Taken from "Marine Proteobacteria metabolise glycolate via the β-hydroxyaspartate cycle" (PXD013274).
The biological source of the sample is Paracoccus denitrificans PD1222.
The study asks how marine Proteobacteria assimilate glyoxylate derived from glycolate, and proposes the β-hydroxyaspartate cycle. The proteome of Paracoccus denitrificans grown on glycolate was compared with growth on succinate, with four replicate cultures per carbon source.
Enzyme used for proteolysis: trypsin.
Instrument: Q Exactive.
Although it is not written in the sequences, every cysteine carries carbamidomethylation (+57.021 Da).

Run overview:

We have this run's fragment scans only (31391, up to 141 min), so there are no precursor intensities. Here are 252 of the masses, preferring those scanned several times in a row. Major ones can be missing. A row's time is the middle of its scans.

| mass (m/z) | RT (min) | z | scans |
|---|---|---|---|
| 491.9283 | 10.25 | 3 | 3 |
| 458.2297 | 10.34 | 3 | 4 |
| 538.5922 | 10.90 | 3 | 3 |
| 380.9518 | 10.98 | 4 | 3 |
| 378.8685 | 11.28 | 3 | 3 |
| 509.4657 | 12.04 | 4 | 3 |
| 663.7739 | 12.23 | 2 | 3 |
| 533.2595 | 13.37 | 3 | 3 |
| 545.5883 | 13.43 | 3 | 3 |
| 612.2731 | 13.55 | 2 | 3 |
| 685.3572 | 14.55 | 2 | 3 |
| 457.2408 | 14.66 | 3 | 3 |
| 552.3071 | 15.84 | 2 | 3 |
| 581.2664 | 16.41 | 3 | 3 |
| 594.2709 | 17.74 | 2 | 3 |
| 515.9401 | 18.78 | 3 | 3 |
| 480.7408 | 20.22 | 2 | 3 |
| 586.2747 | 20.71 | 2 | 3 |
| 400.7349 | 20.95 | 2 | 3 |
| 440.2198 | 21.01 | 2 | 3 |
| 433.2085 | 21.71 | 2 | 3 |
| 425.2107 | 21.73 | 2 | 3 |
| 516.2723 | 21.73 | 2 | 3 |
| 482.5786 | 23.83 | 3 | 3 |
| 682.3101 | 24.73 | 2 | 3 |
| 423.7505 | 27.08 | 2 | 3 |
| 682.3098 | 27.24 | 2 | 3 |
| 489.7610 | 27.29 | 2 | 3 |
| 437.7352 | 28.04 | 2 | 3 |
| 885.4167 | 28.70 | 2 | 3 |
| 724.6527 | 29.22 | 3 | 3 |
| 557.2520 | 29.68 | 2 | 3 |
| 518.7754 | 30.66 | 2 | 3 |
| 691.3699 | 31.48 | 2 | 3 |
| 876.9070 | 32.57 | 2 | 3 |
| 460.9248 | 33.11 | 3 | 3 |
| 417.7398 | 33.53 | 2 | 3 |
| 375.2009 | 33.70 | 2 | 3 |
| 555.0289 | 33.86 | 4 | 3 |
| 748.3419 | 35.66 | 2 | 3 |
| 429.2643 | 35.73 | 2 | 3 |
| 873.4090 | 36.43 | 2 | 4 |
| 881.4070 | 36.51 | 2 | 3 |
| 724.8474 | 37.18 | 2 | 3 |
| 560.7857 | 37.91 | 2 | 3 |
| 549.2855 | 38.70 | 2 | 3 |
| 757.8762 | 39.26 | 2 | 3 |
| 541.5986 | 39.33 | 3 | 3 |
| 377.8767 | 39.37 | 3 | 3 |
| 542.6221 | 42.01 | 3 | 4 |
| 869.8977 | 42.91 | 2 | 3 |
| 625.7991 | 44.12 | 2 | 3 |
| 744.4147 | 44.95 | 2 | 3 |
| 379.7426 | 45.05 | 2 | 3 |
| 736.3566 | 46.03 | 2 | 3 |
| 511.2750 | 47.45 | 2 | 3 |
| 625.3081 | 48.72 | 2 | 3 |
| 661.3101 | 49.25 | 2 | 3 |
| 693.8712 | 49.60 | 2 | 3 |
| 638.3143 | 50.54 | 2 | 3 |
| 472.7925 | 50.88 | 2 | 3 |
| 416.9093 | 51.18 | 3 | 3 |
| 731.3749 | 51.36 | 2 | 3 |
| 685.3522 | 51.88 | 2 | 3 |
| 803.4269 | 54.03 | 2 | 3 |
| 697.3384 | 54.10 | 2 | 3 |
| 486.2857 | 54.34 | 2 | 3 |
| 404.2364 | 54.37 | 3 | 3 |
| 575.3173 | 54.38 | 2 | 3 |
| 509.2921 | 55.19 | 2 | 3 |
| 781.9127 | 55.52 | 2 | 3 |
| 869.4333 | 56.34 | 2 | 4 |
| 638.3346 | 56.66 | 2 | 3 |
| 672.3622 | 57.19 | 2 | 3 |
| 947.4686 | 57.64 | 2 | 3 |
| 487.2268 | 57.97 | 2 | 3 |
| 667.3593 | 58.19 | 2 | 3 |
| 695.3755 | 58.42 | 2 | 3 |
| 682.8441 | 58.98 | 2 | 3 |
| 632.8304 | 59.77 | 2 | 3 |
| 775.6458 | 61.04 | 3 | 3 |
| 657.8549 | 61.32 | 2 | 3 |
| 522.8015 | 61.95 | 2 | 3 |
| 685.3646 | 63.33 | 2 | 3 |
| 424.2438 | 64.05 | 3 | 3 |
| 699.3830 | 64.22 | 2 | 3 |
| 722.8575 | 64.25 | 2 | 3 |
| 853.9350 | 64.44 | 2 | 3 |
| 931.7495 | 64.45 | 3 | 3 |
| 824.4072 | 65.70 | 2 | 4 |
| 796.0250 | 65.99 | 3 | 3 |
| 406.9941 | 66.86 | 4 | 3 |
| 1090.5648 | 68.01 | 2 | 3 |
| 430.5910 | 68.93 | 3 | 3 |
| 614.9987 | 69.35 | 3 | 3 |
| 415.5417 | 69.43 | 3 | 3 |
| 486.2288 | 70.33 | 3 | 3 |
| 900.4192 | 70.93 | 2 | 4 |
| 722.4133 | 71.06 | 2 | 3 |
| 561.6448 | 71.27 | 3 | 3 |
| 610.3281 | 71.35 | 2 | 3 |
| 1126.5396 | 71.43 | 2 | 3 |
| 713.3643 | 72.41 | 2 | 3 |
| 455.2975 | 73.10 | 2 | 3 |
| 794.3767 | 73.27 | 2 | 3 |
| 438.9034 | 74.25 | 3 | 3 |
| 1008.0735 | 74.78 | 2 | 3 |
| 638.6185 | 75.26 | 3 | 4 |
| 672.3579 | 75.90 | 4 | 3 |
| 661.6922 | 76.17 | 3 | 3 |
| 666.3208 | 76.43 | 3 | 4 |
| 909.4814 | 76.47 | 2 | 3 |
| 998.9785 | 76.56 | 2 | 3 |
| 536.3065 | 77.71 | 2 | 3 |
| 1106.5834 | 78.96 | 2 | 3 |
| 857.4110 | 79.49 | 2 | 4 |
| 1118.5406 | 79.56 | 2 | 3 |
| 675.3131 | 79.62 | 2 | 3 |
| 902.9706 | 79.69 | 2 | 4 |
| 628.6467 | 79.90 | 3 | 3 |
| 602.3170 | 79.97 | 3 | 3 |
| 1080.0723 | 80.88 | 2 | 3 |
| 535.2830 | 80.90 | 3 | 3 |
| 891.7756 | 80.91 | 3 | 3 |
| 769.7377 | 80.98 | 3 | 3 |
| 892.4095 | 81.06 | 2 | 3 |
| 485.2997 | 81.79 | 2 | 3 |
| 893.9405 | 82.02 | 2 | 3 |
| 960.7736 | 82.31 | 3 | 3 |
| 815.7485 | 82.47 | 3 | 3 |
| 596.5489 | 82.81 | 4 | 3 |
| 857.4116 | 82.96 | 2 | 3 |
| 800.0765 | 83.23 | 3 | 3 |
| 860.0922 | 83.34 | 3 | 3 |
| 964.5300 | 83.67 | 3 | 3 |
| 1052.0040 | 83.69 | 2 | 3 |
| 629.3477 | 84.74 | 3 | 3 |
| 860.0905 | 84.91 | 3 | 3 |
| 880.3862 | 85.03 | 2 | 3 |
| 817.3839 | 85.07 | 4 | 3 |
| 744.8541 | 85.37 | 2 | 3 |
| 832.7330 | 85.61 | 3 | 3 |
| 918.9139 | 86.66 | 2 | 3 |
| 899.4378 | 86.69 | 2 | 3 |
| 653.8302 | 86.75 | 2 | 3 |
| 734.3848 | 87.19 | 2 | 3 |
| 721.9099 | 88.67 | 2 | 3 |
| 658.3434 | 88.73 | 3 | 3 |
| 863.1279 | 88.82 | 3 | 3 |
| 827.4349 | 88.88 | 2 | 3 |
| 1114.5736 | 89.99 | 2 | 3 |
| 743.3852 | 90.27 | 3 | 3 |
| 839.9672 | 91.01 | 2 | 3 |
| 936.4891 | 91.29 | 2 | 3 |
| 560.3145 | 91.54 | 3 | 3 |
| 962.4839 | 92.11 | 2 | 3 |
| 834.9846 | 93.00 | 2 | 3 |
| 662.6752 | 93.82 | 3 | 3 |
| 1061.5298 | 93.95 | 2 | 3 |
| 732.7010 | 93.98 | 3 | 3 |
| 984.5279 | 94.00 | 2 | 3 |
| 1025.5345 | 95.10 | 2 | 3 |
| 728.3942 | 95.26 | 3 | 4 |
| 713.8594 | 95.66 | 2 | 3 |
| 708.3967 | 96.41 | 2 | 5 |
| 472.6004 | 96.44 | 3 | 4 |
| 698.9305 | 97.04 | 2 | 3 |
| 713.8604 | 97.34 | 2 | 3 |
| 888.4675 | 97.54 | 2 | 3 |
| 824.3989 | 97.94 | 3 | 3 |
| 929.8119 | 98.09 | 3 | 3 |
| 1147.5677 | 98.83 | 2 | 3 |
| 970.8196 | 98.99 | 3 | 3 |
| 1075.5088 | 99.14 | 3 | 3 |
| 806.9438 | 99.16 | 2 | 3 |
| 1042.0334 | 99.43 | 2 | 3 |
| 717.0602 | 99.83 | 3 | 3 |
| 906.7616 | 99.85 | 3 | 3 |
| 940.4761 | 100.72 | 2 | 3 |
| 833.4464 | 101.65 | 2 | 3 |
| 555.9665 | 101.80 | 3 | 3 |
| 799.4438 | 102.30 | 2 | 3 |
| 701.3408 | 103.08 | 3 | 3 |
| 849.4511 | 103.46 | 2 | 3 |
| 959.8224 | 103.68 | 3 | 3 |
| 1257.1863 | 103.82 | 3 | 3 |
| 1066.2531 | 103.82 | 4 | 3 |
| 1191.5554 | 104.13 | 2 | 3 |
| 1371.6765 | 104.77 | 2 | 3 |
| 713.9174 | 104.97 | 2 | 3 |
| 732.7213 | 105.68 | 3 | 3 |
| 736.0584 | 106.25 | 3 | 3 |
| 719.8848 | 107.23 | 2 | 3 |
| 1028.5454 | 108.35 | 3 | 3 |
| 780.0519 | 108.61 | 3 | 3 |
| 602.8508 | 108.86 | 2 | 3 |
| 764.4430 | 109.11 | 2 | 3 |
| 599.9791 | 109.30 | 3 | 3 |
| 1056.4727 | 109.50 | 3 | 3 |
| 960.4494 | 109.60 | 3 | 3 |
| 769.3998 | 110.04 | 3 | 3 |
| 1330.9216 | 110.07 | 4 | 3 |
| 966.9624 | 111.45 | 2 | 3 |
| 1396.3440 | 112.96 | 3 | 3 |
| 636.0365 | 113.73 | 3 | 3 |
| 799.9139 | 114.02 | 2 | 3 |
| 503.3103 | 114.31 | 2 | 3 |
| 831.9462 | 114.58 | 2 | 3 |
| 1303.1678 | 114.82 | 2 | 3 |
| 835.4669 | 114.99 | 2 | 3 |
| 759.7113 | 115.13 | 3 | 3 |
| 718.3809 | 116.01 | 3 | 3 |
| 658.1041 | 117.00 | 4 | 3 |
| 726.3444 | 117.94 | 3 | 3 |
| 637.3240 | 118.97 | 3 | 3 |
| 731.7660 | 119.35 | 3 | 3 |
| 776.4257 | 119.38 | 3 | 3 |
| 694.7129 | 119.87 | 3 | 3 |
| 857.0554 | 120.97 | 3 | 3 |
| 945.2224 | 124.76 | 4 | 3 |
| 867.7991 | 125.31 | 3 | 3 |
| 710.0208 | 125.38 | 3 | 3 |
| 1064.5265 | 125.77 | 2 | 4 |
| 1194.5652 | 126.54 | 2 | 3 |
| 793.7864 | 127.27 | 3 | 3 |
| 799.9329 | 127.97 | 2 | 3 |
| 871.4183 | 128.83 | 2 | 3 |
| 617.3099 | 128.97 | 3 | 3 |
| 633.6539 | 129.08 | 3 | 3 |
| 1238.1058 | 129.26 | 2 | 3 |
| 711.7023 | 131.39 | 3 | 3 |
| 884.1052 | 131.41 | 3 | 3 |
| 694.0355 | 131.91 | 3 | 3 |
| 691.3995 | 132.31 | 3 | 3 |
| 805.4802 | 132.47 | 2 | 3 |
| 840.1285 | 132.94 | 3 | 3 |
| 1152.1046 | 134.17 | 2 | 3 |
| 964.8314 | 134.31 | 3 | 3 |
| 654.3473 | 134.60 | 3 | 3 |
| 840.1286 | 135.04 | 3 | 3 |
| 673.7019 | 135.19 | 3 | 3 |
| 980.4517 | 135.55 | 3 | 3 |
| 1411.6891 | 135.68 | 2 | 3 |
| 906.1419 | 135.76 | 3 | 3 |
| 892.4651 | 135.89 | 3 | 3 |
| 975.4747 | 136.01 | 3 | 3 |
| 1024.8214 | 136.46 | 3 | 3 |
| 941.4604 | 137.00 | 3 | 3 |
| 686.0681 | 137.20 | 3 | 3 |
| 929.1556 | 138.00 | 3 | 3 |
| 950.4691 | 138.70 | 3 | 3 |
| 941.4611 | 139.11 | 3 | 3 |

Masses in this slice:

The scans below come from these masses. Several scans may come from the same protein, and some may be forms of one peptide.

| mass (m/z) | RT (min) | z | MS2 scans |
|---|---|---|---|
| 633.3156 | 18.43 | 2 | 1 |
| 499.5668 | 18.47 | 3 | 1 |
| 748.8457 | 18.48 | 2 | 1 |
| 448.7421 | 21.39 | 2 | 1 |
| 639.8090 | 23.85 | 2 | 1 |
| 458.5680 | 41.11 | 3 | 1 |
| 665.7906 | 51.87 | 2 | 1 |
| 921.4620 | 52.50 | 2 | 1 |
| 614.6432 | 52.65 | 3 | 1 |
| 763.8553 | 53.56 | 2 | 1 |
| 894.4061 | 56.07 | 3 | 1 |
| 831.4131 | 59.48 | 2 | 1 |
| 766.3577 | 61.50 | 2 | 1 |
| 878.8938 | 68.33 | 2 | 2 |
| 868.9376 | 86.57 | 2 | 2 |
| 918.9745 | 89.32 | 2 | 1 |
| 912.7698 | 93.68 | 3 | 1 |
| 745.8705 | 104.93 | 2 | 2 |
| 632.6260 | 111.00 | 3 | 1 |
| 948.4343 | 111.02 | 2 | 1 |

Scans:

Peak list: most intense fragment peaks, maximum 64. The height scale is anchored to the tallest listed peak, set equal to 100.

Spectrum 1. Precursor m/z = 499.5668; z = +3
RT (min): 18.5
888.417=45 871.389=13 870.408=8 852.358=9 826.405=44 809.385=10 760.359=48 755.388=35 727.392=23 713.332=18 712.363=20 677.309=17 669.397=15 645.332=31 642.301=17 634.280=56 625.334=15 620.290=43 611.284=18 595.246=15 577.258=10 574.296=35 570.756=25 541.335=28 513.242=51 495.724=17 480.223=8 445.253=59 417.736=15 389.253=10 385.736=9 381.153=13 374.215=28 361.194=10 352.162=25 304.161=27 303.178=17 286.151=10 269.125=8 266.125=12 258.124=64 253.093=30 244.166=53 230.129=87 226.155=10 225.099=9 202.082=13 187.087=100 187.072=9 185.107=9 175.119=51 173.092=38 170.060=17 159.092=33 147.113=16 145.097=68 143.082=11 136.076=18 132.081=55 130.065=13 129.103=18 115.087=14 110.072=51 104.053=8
Assignments:
175.119 → y1 +R
303.178 → y2 +Q
374.215 → y3 +A
445.253 → y4 +A
574.296 → y5 +E
645.332 → y6 +A
760.359 → y7 +D
888.417 → y8 +Q
513.242 → y9(2+) +H
570.756 → y10(2+) +D
620.290 → y11(2+) +V
713.332 → y12(2+) +W
258.124 → b2 +AW
852.358 → b7
286.151 → y2-NH3
870.408 → y8-H2O
871.389 → y8-NH3
611.284 → y11-H2O(2+)
230.129 → a2
115.087 → int AA-CO
143.082 → int AA
187.072 → int DA
225.099 → int DH-CO
253.093 → int DH
266.125 → int HQ
352.162 → int VDH
381.153 → int DHQ
480.223 → int VDHQ
110.072 → H immonium
159.092 → W immonium
Leading candidate: AWVDHQDAEAAQR (confidence 0.99)
From: RNA polymerase sigma factor RpoH (rpoH, A1B464)

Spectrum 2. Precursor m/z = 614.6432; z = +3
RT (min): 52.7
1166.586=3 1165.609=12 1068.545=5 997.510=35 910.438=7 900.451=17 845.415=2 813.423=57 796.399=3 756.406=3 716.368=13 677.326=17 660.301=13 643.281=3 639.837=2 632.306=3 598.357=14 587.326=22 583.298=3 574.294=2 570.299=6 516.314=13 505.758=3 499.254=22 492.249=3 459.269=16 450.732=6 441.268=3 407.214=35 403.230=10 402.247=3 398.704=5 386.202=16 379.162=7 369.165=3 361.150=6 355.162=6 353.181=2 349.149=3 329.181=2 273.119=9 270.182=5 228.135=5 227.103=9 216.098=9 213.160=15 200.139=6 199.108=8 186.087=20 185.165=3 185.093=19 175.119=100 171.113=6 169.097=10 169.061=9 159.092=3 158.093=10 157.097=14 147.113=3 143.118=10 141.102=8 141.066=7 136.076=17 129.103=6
Assignments:
175.119 → y1 +R
402.247 → y3 +LN
459.269 → y4 +G
587.326 → y5 +Q
716.368 → y6 +E
813.423 → y7 +P
407.214 → y7(2+)
900.451 → y8 +S
450.732 → y8(2+)
997.510 → y9 +P
499.254 → y9(2+)
1068.545 → y10 +A
1165.609 → y11 +P
583.298 → y11(2+)
639.837 → y12(2+) +L
186.087 → b2 +AN
349.149 → b3 +Y
677.326 → b6 +TNL
845.415 → b8 +PA
570.299 → y5-NH3
796.399 → y7-NH3
398.704 → y7-NH3(2+)
574.294 → y11-H2O(2+)
169.061 → b2-NH3
660.301 → b6-NH3
158.093 → a2
141.102 → int PA-CO
143.118 → int GL-CO
157.097 → int PS-CO
169.097 → int PA
171.113 → int GL
185.093 → int PS
199.108 → int PE-CO
200.139 → int NL-CO
216.098 → int TN
227.103 → int PE
228.135 → int NL
329.181 → int TNL
353.181 → int PAPS
355.162 → int PEQ
361.150 → int NYT-H2O
379.162 → int NYT
492.249 → int YTNL
136.076 → Y immonium
Leading candidate: ANYTNLPAPSPEQGLNR (confidence 0.99)
From: RNA polymerase sigma factor RpoH (rpoH, A1B464)

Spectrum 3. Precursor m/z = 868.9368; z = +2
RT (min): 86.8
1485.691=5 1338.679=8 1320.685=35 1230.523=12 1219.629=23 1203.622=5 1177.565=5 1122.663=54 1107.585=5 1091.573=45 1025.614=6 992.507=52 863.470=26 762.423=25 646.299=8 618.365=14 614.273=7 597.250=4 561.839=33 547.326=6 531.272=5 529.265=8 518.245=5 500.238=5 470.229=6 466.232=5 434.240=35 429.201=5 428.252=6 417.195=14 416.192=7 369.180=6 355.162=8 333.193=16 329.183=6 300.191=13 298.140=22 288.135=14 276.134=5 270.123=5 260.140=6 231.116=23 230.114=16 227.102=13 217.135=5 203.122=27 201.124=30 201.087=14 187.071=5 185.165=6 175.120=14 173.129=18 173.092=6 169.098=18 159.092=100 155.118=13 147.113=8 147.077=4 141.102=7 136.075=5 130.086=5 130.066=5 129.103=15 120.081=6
Assignments:
147.113 → y1 +K
333.193 → y2 +W
434.240 → y3 +T
547.326 → y4 +I
618.365 → y5 +A
762.423 → y7 +GS
863.470 → y8 +T
992.507 → y9 +E
1091.573 → y10 +V
1219.629 → y11 +Q
1320.685 → y12 +T
231.116 → b2 +VM
417.195 → b3 +W
518.245 → b4 +T
646.299 → b5 +Q
129.103 → y1-H2O
130.086 → y1-NH3
500.238 → b4-H2O
203.122 → a2
230.114 → int TQ
260.140 → int WT-CO
270.123 → int WT-H2O
288.135 → int WT
329.183 → int TQV
416.192 → int WTQ
159.092 → W immonium
Leading candidate: VMWTQVETGSAITWK (confidence 0.99)
From: Iron-regulated ABC transporter membrane component SufB (Pden_3964, A1B936)

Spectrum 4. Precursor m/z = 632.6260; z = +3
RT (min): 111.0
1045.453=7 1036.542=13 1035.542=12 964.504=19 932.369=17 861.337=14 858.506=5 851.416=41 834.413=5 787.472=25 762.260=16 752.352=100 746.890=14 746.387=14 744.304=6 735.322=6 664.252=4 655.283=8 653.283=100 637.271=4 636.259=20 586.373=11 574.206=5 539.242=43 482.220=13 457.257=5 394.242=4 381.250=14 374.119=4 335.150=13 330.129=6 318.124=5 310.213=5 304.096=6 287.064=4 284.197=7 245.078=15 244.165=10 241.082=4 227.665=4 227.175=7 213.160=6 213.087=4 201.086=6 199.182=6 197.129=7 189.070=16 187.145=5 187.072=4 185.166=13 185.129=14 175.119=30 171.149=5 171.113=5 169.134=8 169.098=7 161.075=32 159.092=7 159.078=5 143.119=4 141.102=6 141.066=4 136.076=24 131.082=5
Assignments:
175.119 → y1 +R
335.150 → y2 +C
482.220 → y3 +F
539.242 → y4 +G
653.283 → y5 +N
752.352 → y6 +V
851.416 → y7 +V
964.504 → y8 +L
1035.542 → y9 +A
189.070 → b2 +GM
304.096 → b3 +D
762.260 → b7
861.337 → b8 +V
932.369 → b9 +A
1045.453 → b10 +L
318.124 → y2-NH3
636.259 → y5-NH3
735.322 → y6-NH3
161.075 → a2
143.119 → int AV-CO
171.113 → int AV
185.129 → int AL
185.166 → int LV-CO
201.086 → int EA
213.160 → int LV
245.078 → int DE
284.197 → int VAL
330.129 → int EEA
374.119 → int DEE
1036.542 → y9 13C
Leading candidate: GMDEEEAVALVVNGFCR (confidence 0.99)
From: Iron-regulated ABC transporter membrane component SufB (Pden_3964, A1B936)

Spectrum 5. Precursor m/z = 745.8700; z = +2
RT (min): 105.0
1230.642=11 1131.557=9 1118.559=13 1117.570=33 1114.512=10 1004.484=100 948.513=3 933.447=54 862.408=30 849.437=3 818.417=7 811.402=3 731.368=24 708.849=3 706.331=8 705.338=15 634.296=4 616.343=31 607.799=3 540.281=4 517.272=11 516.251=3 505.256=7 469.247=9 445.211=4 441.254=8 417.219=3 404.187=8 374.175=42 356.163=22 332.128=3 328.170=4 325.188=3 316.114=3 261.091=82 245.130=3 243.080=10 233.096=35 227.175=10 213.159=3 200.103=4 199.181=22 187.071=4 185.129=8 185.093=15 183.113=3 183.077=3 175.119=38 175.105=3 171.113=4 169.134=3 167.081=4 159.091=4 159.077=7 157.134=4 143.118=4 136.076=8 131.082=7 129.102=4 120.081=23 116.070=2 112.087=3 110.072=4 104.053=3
Assignments:
175.119 → y1 +R
404.187 → y3 +ND
517.272 → y4 +L
616.343 → y5 +V
731.368 → y6 +D
862.408 → y7 +M
933.447 → y8 +A
1004.484 → y9 +A
1117.570 → y10 +I
1230.642 → y11 +L
261.091 → b2 +EM
374.175 → b3 +L
243.080 → b2-H2O
356.163 → b3-H2O
469.247 → b4-H2O
540.281 → b5-H2O
233.096 → a2
157.134 → int IA-CO
185.129 → int IA
199.181 → int LI-CO
213.159 → int VL
227.175 → int LI
245.130 → int ML
104.053 → M immonium
112.087 → R-NH3 immonium
Leading candidate: EMLIAAMDVLNDR (confidence 0.99)
From: RNA polymerase sigma factor RpoH (rpoH, A1B464)

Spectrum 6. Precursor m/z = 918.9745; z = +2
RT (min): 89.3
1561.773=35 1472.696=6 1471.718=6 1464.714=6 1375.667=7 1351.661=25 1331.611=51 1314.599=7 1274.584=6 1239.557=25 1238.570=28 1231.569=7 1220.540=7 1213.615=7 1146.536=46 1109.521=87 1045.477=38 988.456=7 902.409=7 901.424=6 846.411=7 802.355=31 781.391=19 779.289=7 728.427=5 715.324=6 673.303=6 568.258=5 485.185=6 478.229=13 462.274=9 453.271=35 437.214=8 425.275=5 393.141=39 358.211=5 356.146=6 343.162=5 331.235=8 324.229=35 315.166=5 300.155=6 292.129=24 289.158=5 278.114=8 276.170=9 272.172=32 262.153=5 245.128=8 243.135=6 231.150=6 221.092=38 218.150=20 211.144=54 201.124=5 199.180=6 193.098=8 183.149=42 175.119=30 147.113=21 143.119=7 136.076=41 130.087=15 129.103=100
Assignments:
147.113 → y1 +K
218.150 → y2 +A
331.235 → y3 +L
462.274 → y4 +M
1109.521 → y9
1238.570 → y10 +E
1351.661 → y11 +L
1464.714 → y12 +L
1561.773 → y13 +P
781.391 → y13(2+)
276.170 → b2 +KF
728.427 → b6
1375.667 → b11
129.103 → y1-H2O
130.087 → y1-NH3
201.124 → y2-NH3
1220.540 → y10-H2O
846.411 → y14-NH3(2+)
324.229 → int PLL
356.146 → int EPE
358.211 → int FPL
453.271 → int PLLE
485.185 → int EPEE
779.289 → int PEEEYM
136.076 → Y immonium
Leading candidate: KFPLLEPEEEYMLAK (confidence 0.99)
From: RNA polymerase sigma factor RpoH (rpoH, A1B464)
Likely also present: YGGDLGQTGSVSFMFDR/2 at m/z 918.91, with y1 175.119, b2 221.092, b3 278.114, b4 393.141, y3 437.214, y4 568.258, y5 715.324, y6 802.355, y7 901.424, y8 988.456, y9 1045.477, y11 1274.584, y12 1331.611

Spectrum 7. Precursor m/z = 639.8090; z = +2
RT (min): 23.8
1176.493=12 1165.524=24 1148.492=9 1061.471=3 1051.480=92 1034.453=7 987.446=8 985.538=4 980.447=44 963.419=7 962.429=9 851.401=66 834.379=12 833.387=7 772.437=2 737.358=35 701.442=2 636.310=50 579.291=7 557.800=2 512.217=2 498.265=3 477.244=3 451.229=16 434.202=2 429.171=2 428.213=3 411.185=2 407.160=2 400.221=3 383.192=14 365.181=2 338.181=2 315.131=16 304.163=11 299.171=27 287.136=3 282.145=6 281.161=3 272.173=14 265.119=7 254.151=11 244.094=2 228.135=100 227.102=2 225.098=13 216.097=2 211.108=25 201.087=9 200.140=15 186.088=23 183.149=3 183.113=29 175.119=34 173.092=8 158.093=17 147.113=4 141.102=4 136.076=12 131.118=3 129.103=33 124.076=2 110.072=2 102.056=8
Assignments:
175.119 → y1 +R
304.163 → y2 +E
451.229 → y3 +F
579.291 → y4 +Q
636.310 → y5 +G
737.358 → y6 +T
851.401 → y7 +N
980.447 → y8 +E
1051.480 → y9 +A
1165.524 → y10 +N
228.135 → b2 +IN
299.171 → b3 +A
428.213 → b4 +E
158.093 → y1-NH3
287.136 → y2-NH3
434.202 → y3-NH3
833.387 → y7-H2O
834.379 → y7-NH3
962.429 → y8-H2O
963.419 → y8-NH3
1034.453 → y9-NH3
1148.492 → y10-NH3
211.108 → b2-NH3
281.161 → b3-H2O
282.145 → b3-NH3
411.185 → b4-NH3
200.140 → a2
400.221 → a4
173.092 → int AE-CO
186.088 → int NA
201.087 → int AE
216.097 → int NT
244.094 → int EN
315.131 → int NAE
429.171 → int NAEN
102.056 → E immonium
Leading candidate: INAENTGQFER (confidence 0.99)
From: Iron-regulated ABC transporter membrane component SufB (Pden_3964, A1B936)

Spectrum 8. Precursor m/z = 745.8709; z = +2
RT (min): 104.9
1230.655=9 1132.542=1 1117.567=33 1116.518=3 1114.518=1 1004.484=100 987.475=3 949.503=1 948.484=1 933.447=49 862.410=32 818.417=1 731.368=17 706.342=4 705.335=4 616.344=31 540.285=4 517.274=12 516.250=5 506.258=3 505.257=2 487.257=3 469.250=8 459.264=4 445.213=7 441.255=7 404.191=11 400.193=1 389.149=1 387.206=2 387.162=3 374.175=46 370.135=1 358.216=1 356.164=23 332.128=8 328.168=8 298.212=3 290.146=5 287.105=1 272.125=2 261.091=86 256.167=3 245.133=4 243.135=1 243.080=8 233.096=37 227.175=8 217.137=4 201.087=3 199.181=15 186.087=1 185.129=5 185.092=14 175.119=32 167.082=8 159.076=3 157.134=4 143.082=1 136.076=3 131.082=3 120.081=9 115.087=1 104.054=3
Same precursor as scan 5 and at about the same time. Shared peaks include scan 5's y4, y5, y6, y7, y8, y9, y10 and y11.
Assignments:
175.119 → y1 +R
290.146 → y2 +D
404.191 → y3 +N
517.274 → y4 +L
616.344 → y5 +V
731.368 → y6 +D
862.410 → y7 +M
933.447 → y8 +A
1004.484 → y9 +A
1117.567 → y10 +I
1230.655 → y11 +L
261.091 → b2 +EM
374.175 → b3 +L
487.257 → b4 +I
387.162 → y3-NH3
243.080 → b2-H2O
356.164 → b3-H2O
469.250 → b4-H2O
540.285 → b5-H2O
233.096 → a2
459.264 → a4
115.087 → int AA-CO
143.082 → int AA
157.134 → int IA-CO
185.129 → int IA
199.181 → int LI-CO
217.137 → int ML-CO
227.175 → int LI
245.133 → int ML
256.167 → int IAA
298.212 → int LIA
358.216 → int MLI
387.206 → int IAAM
389.149 → int AAMD
104.054 → M immonium
Leading candidate: EMLIAAMDVLNDR (confidence 0.99)
From: RNA polymerase sigma factor RpoH (rpoH, A1B464)

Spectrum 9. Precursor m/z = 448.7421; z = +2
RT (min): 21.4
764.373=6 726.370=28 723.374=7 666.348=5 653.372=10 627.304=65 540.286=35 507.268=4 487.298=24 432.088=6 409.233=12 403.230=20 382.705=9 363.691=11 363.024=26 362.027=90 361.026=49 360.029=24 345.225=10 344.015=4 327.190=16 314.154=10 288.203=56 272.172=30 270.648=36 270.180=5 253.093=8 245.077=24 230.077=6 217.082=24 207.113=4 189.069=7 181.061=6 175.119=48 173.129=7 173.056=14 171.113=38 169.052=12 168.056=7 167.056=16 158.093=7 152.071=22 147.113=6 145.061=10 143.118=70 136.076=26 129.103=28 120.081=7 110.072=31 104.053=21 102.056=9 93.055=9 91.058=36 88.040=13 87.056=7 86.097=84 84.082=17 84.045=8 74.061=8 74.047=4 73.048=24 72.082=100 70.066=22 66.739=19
Assignments:
175.119 → y1 +R
272.172 → y2 +P
409.233 → y3 +H
627.304 → y5 +SM
314.154 → y5(2+)
726.370 → y6 +V
363.691 → y6(2+)
171.113 → b2 +GL
270.180 → b3 +V
158.093 → y1-NH3
143.118 → a2
70.066 → P immonium
72.082 → V immonium
86.097 → L/I immonium
104.053 → M immonium
110.072 → H immonium
Leading candidate: GLVSMHPR (confidence 0.99)
From: Iron-regulated ABC transporter membrane component SufB (Pden_3964, A1B936)

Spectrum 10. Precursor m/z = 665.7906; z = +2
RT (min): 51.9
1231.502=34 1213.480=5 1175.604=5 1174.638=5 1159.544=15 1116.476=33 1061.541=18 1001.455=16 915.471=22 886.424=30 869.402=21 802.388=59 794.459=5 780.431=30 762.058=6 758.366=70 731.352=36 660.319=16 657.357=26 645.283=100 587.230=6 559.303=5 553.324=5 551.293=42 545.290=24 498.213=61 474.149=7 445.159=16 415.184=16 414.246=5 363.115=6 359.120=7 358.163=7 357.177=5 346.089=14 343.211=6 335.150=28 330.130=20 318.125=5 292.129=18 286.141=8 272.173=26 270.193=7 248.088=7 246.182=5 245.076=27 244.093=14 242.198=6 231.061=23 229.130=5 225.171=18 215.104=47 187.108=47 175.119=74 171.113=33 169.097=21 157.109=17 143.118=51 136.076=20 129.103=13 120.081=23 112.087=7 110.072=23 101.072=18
Assignments:
175.119 → y1 +R
335.150 → y2 +C
498.213 → y3 +Y
645.283 → y4 +F
758.366 → y5 +L
886.424 → y6 +Q
1001.455 → y7 +D
1116.476 → y8 +D
1231.502 → y9 +D
215.104 → b2 +VD
330.130 → b3 +D
445.159 → b4 +D
157.109 → y1-H2O
318.125 → y2-NH3
869.402 → y6-NH3
187.108 → a2
231.061 → int DD
244.093 → int DQ
346.089 → int DDD
357.177 → int DQL
359.120 → int DDQ
474.149 → int DDDQ
101.072 → Q immonium
112.087 → R-NH3 immonium
120.081 → F immonium
136.076 → Y immonium
Leading candidate: VDDDQLFYCR (confidence 0.99)
From: Iron-regulated ABC transporter membrane component SufB (Pden_3964, A1B936)

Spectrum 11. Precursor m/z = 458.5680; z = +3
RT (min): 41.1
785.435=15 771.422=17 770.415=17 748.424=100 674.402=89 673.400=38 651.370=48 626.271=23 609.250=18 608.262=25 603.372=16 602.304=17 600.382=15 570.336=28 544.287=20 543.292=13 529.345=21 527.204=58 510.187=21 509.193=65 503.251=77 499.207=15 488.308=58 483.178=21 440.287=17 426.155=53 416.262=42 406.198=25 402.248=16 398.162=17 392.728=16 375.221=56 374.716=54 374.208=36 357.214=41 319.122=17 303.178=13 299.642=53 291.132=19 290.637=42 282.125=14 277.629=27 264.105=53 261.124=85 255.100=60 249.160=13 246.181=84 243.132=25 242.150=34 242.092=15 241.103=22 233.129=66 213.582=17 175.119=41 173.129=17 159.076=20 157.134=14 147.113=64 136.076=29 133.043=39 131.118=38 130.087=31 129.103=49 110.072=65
Assignments:
147.113 → y1 +K
246.181 → y2 +V
375.221 → y3 +E
488.308 → y4 +I
651.370 → y5 +Y
748.424 → y6 +P
374.716 → y6(2+)
426.155 → b4
213.582 → b4(2+)
527.204 → b5 +T
264.105 → b5(2+)
626.271 → b6 +V
129.103 → y1-H2O
130.087 → y1-NH3
357.214 → y3-H2O
509.193 → b5-H2O
255.100 → b5-H2O(2+)
608.262 → b6-H2O
133.043 → a1
398.162 → a4
499.207 → a5
233.129 → int PY-CO
243.132 → int IE
261.124 → int PY
374.208 → int PYI
406.198 → int YIE
503.251 → int PYIE
110.072 → H immonium
136.076 → Y immonium
Leading candidate: CGAHTVPYIEVK (confidence 0.99)
From: Iron-regulated ABC transporter membrane component SufB (Pden_3964, A1B936)

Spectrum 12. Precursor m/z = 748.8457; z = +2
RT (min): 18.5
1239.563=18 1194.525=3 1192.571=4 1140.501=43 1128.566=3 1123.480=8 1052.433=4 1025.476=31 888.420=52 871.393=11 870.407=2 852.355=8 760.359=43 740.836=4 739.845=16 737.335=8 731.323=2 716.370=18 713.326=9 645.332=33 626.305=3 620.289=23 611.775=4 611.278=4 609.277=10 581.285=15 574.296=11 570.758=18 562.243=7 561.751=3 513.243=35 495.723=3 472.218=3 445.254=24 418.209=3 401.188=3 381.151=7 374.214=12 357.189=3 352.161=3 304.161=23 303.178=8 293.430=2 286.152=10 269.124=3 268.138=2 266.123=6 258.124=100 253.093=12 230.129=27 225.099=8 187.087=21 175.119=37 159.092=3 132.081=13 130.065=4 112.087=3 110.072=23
Same neutral mass as scan 1, at another charge and at about the same time. Shared peaks include scan 1's y5, y6, y7, y8, y9(2+), y10(2+), y11(2+) and y12(2+).
Assignments:
175.119 → y1 +R
303.178 → y2 +Q
374.214 → y3 +A
445.254 → y4 +A
574.296 → y5 +E
645.332 → y6 +A
760.359 → y7 +D
888.420 → y8 +Q
1025.476 → y9 +H
513.243 → y9(2+)
1140.501 → y10 +D
570.758 → y10(2+)
1239.563 → y11 +V
620.289 → y11(2+)
713.326 → y12(2+) +W
258.124 → b2 +AW
357.189 → b3 +V
472.218 → b4 +D
609.277 → b5 +H
737.335 → b6 +Q
852.355 → b7 +D
1052.433 → b9 +AE
1123.480 → b10 +A
562.243 → b10(2+)
1194.525 → b11 +A
286.152 → y2-NH3
870.407 → y8-H2O
871.393 → y8-NH3
561.751 → y10-H2O(2+)
611.278 → y11-H2O(2+)
611.775 → y11-NH3(2+)
230.129 → a2
581.285 → a5
739.845 → precursor-H2O(2+)
225.099 → int DH-CO
253.093 → int DH
266.123 → int HQ
352.161 → int VDH
381.151 → int DHQ
110.072 → H immonium
112.087 → R-NH3 immonium
159.092 → W immonium
Leading candidate: AWVDHQDAEAAQR (confidence 0.99)
From: RNA polymerase sigma factor RpoH (rpoH, A1B464)

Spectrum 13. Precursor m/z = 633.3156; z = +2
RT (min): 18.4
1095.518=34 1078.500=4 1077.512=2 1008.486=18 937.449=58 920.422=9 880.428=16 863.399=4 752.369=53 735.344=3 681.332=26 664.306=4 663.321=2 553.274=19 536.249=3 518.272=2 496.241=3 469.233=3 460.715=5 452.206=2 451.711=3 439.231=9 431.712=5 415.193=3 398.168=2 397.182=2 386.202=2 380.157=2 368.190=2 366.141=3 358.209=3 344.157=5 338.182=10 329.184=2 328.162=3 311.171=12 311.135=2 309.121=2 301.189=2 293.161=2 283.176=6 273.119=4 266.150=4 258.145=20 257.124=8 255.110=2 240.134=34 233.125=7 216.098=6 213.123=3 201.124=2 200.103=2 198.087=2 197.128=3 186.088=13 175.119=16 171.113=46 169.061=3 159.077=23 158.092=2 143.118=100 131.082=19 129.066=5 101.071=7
Assignments:
175.119 → y1 +R
338.182 → y2 +Y
439.231 → y3 +T
553.274 → y4 +N
681.332 → y5 +Q
752.369 → y6 +A
880.428 → y7 +Q
937.449 → y8 +G
469.233 → y8(2+)
1008.486 → y9 +A
1095.518 → y10 +S
171.113 → b2 +GI
258.145 → b3 +S
329.184 → b4 +A
386.202 → b5 +G
158.092 → y1-NH3
536.249 → y4-NH3
663.321 → y5-H2O
664.306 → y5-NH3
735.344 → y6-NH3
863.399 → y7-NH3
431.712 → y7-H2O(2+)
920.422 → y8-NH3
460.715 → y8-NH3(2+)
1077.512 → y10-H2O
1078.500 → y10-NH3
240.134 → b3-H2O
311.171 → b4-H2O
368.190 → b5-H2O
143.118 → a2
301.189 → a4
358.209 → a5
129.066 → int AG
131.082 → int SA-CO
159.077 → int SA
186.088 → int GQ
198.087 → int NT-H2O
200.103 → int QA
201.124 → int IS
216.098 → int NT
257.124 → int AGQ
328.162 → int QAQ
344.157 → int QNT
415.193 → int AQNT
101.071 → Q immonium
Leading candidate: GISAGQAQNTYR (confidence 0.99)
From: Iron-regulated ABC transporter membrane component SufB (Pden_3964, A1B936)

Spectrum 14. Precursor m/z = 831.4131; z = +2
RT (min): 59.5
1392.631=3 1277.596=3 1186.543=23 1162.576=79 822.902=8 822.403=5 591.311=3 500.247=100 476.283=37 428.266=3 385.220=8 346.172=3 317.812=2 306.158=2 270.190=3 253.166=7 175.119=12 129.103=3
Assignments:
175.119 → y1 +R
476.283 → y4 +LST
591.311 → y5 +D
1162.576 → y10
1277.596 → y11 +D
1392.631 → y12 +D
270.190 → b2 +LR
385.220 → b3 +D
500.247 → b4 +D
1186.543 → b10
346.172 → y3-NH3
253.166 → b2-NH3
822.403 → precursor-H2O(2+)
822.902 → precursor-NH3(2+)
Leading candidate: LRDDPMTLEDLSTR (confidence 0.90)
From: RNA polymerase sigma factor RpoH (rpoH, A1B464)

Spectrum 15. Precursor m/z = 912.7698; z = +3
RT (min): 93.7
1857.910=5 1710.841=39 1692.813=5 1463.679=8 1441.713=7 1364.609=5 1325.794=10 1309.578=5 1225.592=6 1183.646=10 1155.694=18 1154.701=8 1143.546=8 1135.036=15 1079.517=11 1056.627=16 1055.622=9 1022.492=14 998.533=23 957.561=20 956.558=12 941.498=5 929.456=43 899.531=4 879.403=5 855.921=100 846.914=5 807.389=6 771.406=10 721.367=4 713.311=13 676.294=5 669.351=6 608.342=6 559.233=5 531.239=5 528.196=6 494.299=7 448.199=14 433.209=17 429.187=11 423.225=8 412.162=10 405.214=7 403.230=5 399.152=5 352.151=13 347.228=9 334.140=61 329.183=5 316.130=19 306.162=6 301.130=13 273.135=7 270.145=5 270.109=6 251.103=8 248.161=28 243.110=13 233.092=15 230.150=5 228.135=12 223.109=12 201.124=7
Assignments:
248.161 → y2 +TK
347.228 → y3 +V
494.299 → y4 +F
608.342 → y5 +N
771.406 → y6 +Y
941.498 → y8 +GI
998.533 → y9 +G
1183.646 → y11 +GK
721.367 → y13(2+) +EE
807.389 → y15(2+) +GD
1710.841 → y16 +P
855.921 → y16(2+)
1857.910 → y17 +F
929.456 → y17(2+)
1022.492 → y18(2+) +W
1079.517 → y19(2+) +N
1143.546 → y20(2+) +Q
251.103 → b2 +YS
352.151 → b3 +T
879.403 → b7
230.150 → y2-H2O
1692.813 → y16-H2O
846.914 → y16-H2O(2+)
1135.036 → y20-NH3(2+)
233.092 → b2-H2O
334.140 → b3-H2O
433.209 → b4-H2O
676.294 → b6-NH3
223.109 → a2
201.124 → int TV
228.135 → int VQ
243.110 → int QN
270.109 → int PGD
273.135 → int NW-CO
301.130 → int NW
329.183 → int TVQ
399.152 → int PGDE
429.187 → int QNW
448.199 → int NWF
528.196 → int PGDEE
Leading candidate: YSTVQNWFPGDEEGKGGIYNFVTK (confidence 0.99)
From: Iron-regulated ABC transporter membrane component SufB (Pden_3964, A1B936)

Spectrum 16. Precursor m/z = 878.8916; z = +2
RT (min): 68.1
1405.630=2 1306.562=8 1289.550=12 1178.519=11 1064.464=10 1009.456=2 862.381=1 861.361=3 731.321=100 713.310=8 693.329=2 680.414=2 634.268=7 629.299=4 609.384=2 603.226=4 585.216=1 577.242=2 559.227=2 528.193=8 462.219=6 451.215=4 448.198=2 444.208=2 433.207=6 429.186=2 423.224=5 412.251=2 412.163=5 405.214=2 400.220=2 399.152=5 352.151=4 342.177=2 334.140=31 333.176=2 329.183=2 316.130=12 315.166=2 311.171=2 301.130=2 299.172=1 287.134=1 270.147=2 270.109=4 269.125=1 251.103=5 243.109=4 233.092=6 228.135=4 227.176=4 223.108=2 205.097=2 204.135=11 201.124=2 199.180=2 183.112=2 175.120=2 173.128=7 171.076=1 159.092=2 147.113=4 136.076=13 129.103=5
Compared with scan 15, the neutral mass is about 979.52 Da lighter. Recurring here: scan 15's b2 and b3. Moved by the same mass: that scan's y16 to 731.321 (y7 here).
Assignments:
147.113 → y1 +K
204.135 → y2 +G
333.176 → y3 +E
462.219 → y4 +E
577.242 → y5 +D
634.268 → y6 +G
731.321 → y7 +P
1064.464 → y9 +WF
1178.519 → y10 +N
1306.562 → y11 +Q
1405.630 → y12 +V
251.103 → b2 +YS
352.151 → b3 +T
451.215 → b4 +V
129.103 → y1-H2O
315.166 → y3-H2O
444.208 → y4-H2O
713.310 → y7-H2O
861.361 → y8-NH3
1289.550 → y11-NH3
233.092 → b2-H2O
334.140 → b3-H2O
433.207 → b4-H2O
862.381 → b7-NH3
223.108 → a2
423.224 → a4
173.128 → int TV-CO
183.112 → int TV-H2O
201.124 → int TV
228.135 → int VQ
243.109 → int QN
270.109 → int PGD
301.130 → int NW
311.171 → int TVQ-H2O
329.183 → int TVQ
342.177 → int VQN
399.152 → int PGDE
429.186 → int QNW
448.198 → int NWF
528.193 → int PGDEE
585.216 → int PGDEEG
136.076 → Y immonium
159.092 → W immonium
Leading candidate: YSTVQNWFPGDEEGK (confidence 0.99)
From: Iron-regulated ABC transporter membrane component SufB (Pden_3964, A1B936)

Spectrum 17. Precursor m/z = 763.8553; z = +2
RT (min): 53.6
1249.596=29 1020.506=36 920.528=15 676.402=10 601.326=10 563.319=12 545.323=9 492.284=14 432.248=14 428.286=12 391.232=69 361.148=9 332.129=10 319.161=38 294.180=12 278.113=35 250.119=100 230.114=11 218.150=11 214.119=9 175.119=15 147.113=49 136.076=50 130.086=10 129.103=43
Assignments:
147.113 → y1 +K
319.161 → y3 +GD
432.248 → y4 +I
545.323 → y5 +L
1020.506 → y9
1249.596 → y11 +TQ
278.113 → b2 +NY
129.103 → y1-H2O
130.086 → y1-NH3
361.148 → b3-H2O
250.119 → a2
230.114 → int TQ
136.076 → Y immonium
Leading candidate: NYTQCDSLLIGDK (confidence 0.90)
From: Iron-regulated ABC transporter membrane component SufB (Pden_3964, A1B936)

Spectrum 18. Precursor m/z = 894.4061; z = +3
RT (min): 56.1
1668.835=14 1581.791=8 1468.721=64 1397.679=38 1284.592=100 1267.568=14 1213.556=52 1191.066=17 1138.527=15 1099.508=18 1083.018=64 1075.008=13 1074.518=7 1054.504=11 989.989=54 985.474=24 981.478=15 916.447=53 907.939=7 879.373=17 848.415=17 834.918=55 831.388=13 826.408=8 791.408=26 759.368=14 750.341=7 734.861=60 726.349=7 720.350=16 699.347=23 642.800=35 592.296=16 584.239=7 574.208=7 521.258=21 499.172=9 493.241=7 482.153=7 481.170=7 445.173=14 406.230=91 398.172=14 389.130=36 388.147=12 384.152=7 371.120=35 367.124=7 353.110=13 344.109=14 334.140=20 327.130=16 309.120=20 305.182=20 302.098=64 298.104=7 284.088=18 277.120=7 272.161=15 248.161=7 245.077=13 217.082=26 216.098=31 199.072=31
Assignments:
248.161 → y2 +TK
305.182 → y3 +G
406.230 → y4 +T
521.258 → y5 +D
592.296 → y6 +A
720.350 → y7 +Q
848.415 → y8 +Q
985.474 → y9 +H
493.241 → y9(2+)
1099.508 → y10 +N
1213.556 → y11 +N
1284.592 → y12 +A
642.800 → y12(2+)
1397.679 → y13 +I
699.347 → y13(2+)
1468.721 → y14 +A
734.861 → y14(2+)
1581.791 → y15 +I
791.408 → y15(2+)
1668.835 → y16 +S
834.918 → y16(2+)
916.447 → y17(2+) +Y
989.989 → y18(2+) +F
1054.504 → y19(2+) +E
1083.018 → y20(2+) +G
302.098 → b3 +GDE
389.130 → b4 +S
574.208 → b6 +QG
831.388 → y8-NH3
1267.568 → y12-NH3
726.349 → y14-NH3(2+)
826.408 → y16-NH3(2+)
907.939 → y17-NH3(2+)
981.478 → y18-NH3(2+)
1074.518 → y20-NH3(2+)
1138.527 → y21-NH3(2+)
284.088 → b3-H2O
371.120 → b4-H2O
499.172 → b5-H2O
199.072 → int ES-H2O
216.098 → int SQ
217.082 → int ES
245.077 → int DE
272.161 → int SIA
277.120 → int EF
334.140 → int GEF
398.172 → int FYS
Leading candidate: GDESQGEFYSIAIANNHQQADTGTK (confidence 0.99)
From: Iron-regulated ABC transporter membrane component SufB (Pden_3964, A1B936)

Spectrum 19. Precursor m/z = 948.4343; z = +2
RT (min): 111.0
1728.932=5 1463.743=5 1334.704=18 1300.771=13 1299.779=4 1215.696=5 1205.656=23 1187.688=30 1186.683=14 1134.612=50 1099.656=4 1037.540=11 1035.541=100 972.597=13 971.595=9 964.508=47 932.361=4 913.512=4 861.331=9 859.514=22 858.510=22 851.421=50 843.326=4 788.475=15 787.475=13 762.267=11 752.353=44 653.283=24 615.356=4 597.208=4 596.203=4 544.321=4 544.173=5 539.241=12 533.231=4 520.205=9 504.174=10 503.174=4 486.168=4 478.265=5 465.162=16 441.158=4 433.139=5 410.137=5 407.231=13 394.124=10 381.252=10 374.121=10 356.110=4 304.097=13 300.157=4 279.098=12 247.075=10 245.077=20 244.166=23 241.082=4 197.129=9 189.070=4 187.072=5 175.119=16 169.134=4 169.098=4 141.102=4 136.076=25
Same neutral mass as scan 4, at another charge and at about the same time. The peaks in common include scan 4's b9, y1, y4, y5, y6, y7, y8 and y9.
Assignments:
175.119 → y1 +R
539.241 → y4 +GFC
653.283 → y5 +N
752.353 → y6 +V
851.421 → y7 +V
964.508 → y8 +L
1035.541 → y9 +A
1134.612 → y10 +V
1205.656 → y11 +A
1334.704 → y12 +E
1463.743 → y13 +E
189.070 → b2 +GM
304.097 → b3 +D
433.139 → b4 +E
762.267 → b7 +EEA
861.331 → b8 +V
932.361 → b9 +A
544.173 → b5-H2O
843.326 → b8-H2O
245.077 → int DE
247.075 → int MD
300.157 → int EAV
356.110 → int DEE-H2O
374.121 → int DEE
Leading candidate: GMDEEEAVALVVNGFCR (confidence 0.99)
From: Iron-regulated ABC transporter membrane component SufB (Pden_3964, A1B936)

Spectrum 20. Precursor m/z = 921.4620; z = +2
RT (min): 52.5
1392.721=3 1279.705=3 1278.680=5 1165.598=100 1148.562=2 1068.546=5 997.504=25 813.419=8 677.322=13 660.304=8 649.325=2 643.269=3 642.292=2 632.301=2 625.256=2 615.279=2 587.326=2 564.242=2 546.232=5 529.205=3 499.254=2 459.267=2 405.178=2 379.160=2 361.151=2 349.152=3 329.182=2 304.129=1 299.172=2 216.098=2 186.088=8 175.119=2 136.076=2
The same neutral mass as scan 2, in a different charge state and at about the same time. Recurring here: scan 2's y1, y4, y5, y7, y9, y9(2+), y10 and y11.
Assignments:
175.119 → y1 +R
459.267 → y4 +GLN
587.326 → y5 +Q
813.419 → y7 +PE
997.504 → y9 +PS
499.254 → y9(2+)
1068.546 → y10 +A
1165.598 → y11 +P
1278.680 → y12 +L
1392.721 → y13 +N
186.088 → b2 +AN
349.152 → b3 +Y
564.242 → b5 +TN
677.322 → b6 +L
1148.562 → y11-NH3
546.232 → b5-H2O
660.304 → b6-NH3
216.098 → int TN
299.172 → int QGL
329.182 → int TNL
361.151 → int NYT-H2O
379.160 → int NYT
136.076 → Y immonium
Leading candidate: ANYTNLPAPSPEQGLNR (confidence 0.99)
From: RNA polymerase sigma factor RpoH (rpoH, A1B464)

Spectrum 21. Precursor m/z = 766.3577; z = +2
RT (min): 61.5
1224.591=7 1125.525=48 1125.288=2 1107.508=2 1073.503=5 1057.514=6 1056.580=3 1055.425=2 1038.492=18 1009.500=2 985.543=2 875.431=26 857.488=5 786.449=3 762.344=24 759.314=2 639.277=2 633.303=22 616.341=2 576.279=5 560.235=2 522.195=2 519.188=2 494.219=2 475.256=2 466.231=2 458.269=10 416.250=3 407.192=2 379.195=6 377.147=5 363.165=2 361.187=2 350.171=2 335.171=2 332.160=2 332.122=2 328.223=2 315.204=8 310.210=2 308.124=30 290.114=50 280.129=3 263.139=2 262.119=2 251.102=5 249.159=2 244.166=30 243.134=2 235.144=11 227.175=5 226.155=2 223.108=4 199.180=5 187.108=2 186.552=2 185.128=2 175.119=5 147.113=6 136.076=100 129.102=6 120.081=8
Assignments:
147.113 → y1 +K
244.166 → y2 +P
315.204 → y3 +A
416.250 → y4 +T
576.279 → y5 +C
633.303 → y6 +G
762.344 → y7 +E
875.431 → y8 +L
1038.492 → y9 +Y
1125.525 → y10 +S
1224.591 → y11 +V
308.124 → b3 +GSY
407.192 → b4 +V
494.219 → b5 +S
129.102 → y1-H2O
226.155 → y2-H2O
1107.508 → y10-H2O
290.114 → b3-H2O
639.277 → b6-H2O
280.129 → a3
379.195 → a4
466.231 → a5
187.108 → int VS
223.108 → int SY-CO
235.144 → int YV-CO
243.134 → int LE
251.102 → int SY
263.139 → int YV
332.160 → int SYV-H2O
350.171 → int SYV
136.076 → Y immonium
Leading candidate: GSYVSYLEGCTAPK (confidence 0.99)
From: Iron-regulated ABC transporter membrane component SufB (Pden_3964, A1B936)

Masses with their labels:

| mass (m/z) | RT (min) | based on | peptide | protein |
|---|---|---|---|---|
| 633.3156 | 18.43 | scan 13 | GISAGQAQNTYR | Iron-regulated ABC transporter membrane component SufB (A1B936) |
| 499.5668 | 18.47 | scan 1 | AWVDHQDAEAAQR | rpoH |
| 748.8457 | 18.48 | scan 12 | AWVDHQDAEAAQR | rpoH |
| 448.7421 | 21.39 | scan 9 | GLVSMHPR | Iron-regulated ABC transporter membrane component SufB (A1B936) |
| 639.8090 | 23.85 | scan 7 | INAENTGQFER | Iron-regulated ABC transporter membrane component SufB (A1B936) |
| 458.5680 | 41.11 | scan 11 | CGAHTVPYIEVK | Iron-regulated ABC transporter membrane component SufB (A1B936) |
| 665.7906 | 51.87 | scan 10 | VDDDQLFYCR | Iron-regulated ABC transporter membrane component SufB (A1B936) |
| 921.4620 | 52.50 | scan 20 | ANYTNLPAPSPEQGLNR | rpoH |
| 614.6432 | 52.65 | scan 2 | ANYTNLPAPSPEQGLNR | rpoH |
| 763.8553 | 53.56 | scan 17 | NYTQCDSLLIGDK | Iron-regulated ABC transporter membrane component SufB (A1B936) |
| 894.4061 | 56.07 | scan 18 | GDESQGEFYSIAIANNHQQADTGTK | Iron-regulated ABC transporter membrane component SufB (A1B936) |
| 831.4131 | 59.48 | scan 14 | LRDDPMTLEDLSTR | rpoH |
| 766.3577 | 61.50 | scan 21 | GSYVSYLEGCTAPK | Iron-regulated ABC transporter membrane component SufB (A1B936) |
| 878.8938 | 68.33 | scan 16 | YSTVQNWFPGDEEGK | Iron-regulated ABC transporter membrane component SufB (A1B936) |
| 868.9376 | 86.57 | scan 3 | VMWTQVETGSAITWK | Iron-regulated ABC transporter membrane component SufB (A1B936) |
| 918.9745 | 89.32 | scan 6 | KFPLLEPEEEYMLAK | rpoH |
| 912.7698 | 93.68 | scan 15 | YSTVQNWFPGDEEGKGGIYNFVTK | Iron-regulated ABC transporter membrane component SufB (A1B936) |
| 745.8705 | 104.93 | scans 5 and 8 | EMLIAAMDVLNDR | rpoH |
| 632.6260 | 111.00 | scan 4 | GMDEEEAVALVVNGFCR | Iron-regulated ABC transporter membrane component SufB (A1B936) |
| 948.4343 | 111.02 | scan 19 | GMDEEEAVALVVNGFCR | Iron-regulated ABC transporter membrane component SufB (A1B936) |

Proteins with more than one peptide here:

- Scans 1, 2, 5, 6, 8, 12, 14 and 20: 5 peptides of RNA polymerase sigma factor RpoH (rpoH, A1B464). These scans cover residues 2-18, 25-52, 228-240 and 250-263 of its 301 residues.
- Scans 3, 4, 7, 9, 10, 11, 13, 15, 16, 17, 18, 19 and 21: 12 peptides of Iron-regulated ABC transporter membrane component SufB (Pden_3964, A1B936). These scans cover residues 239-249, 257-270, 293-316, 327-341, 349-373, 389-408, 414-438, 453-462 and 465-481 of its 508 residues.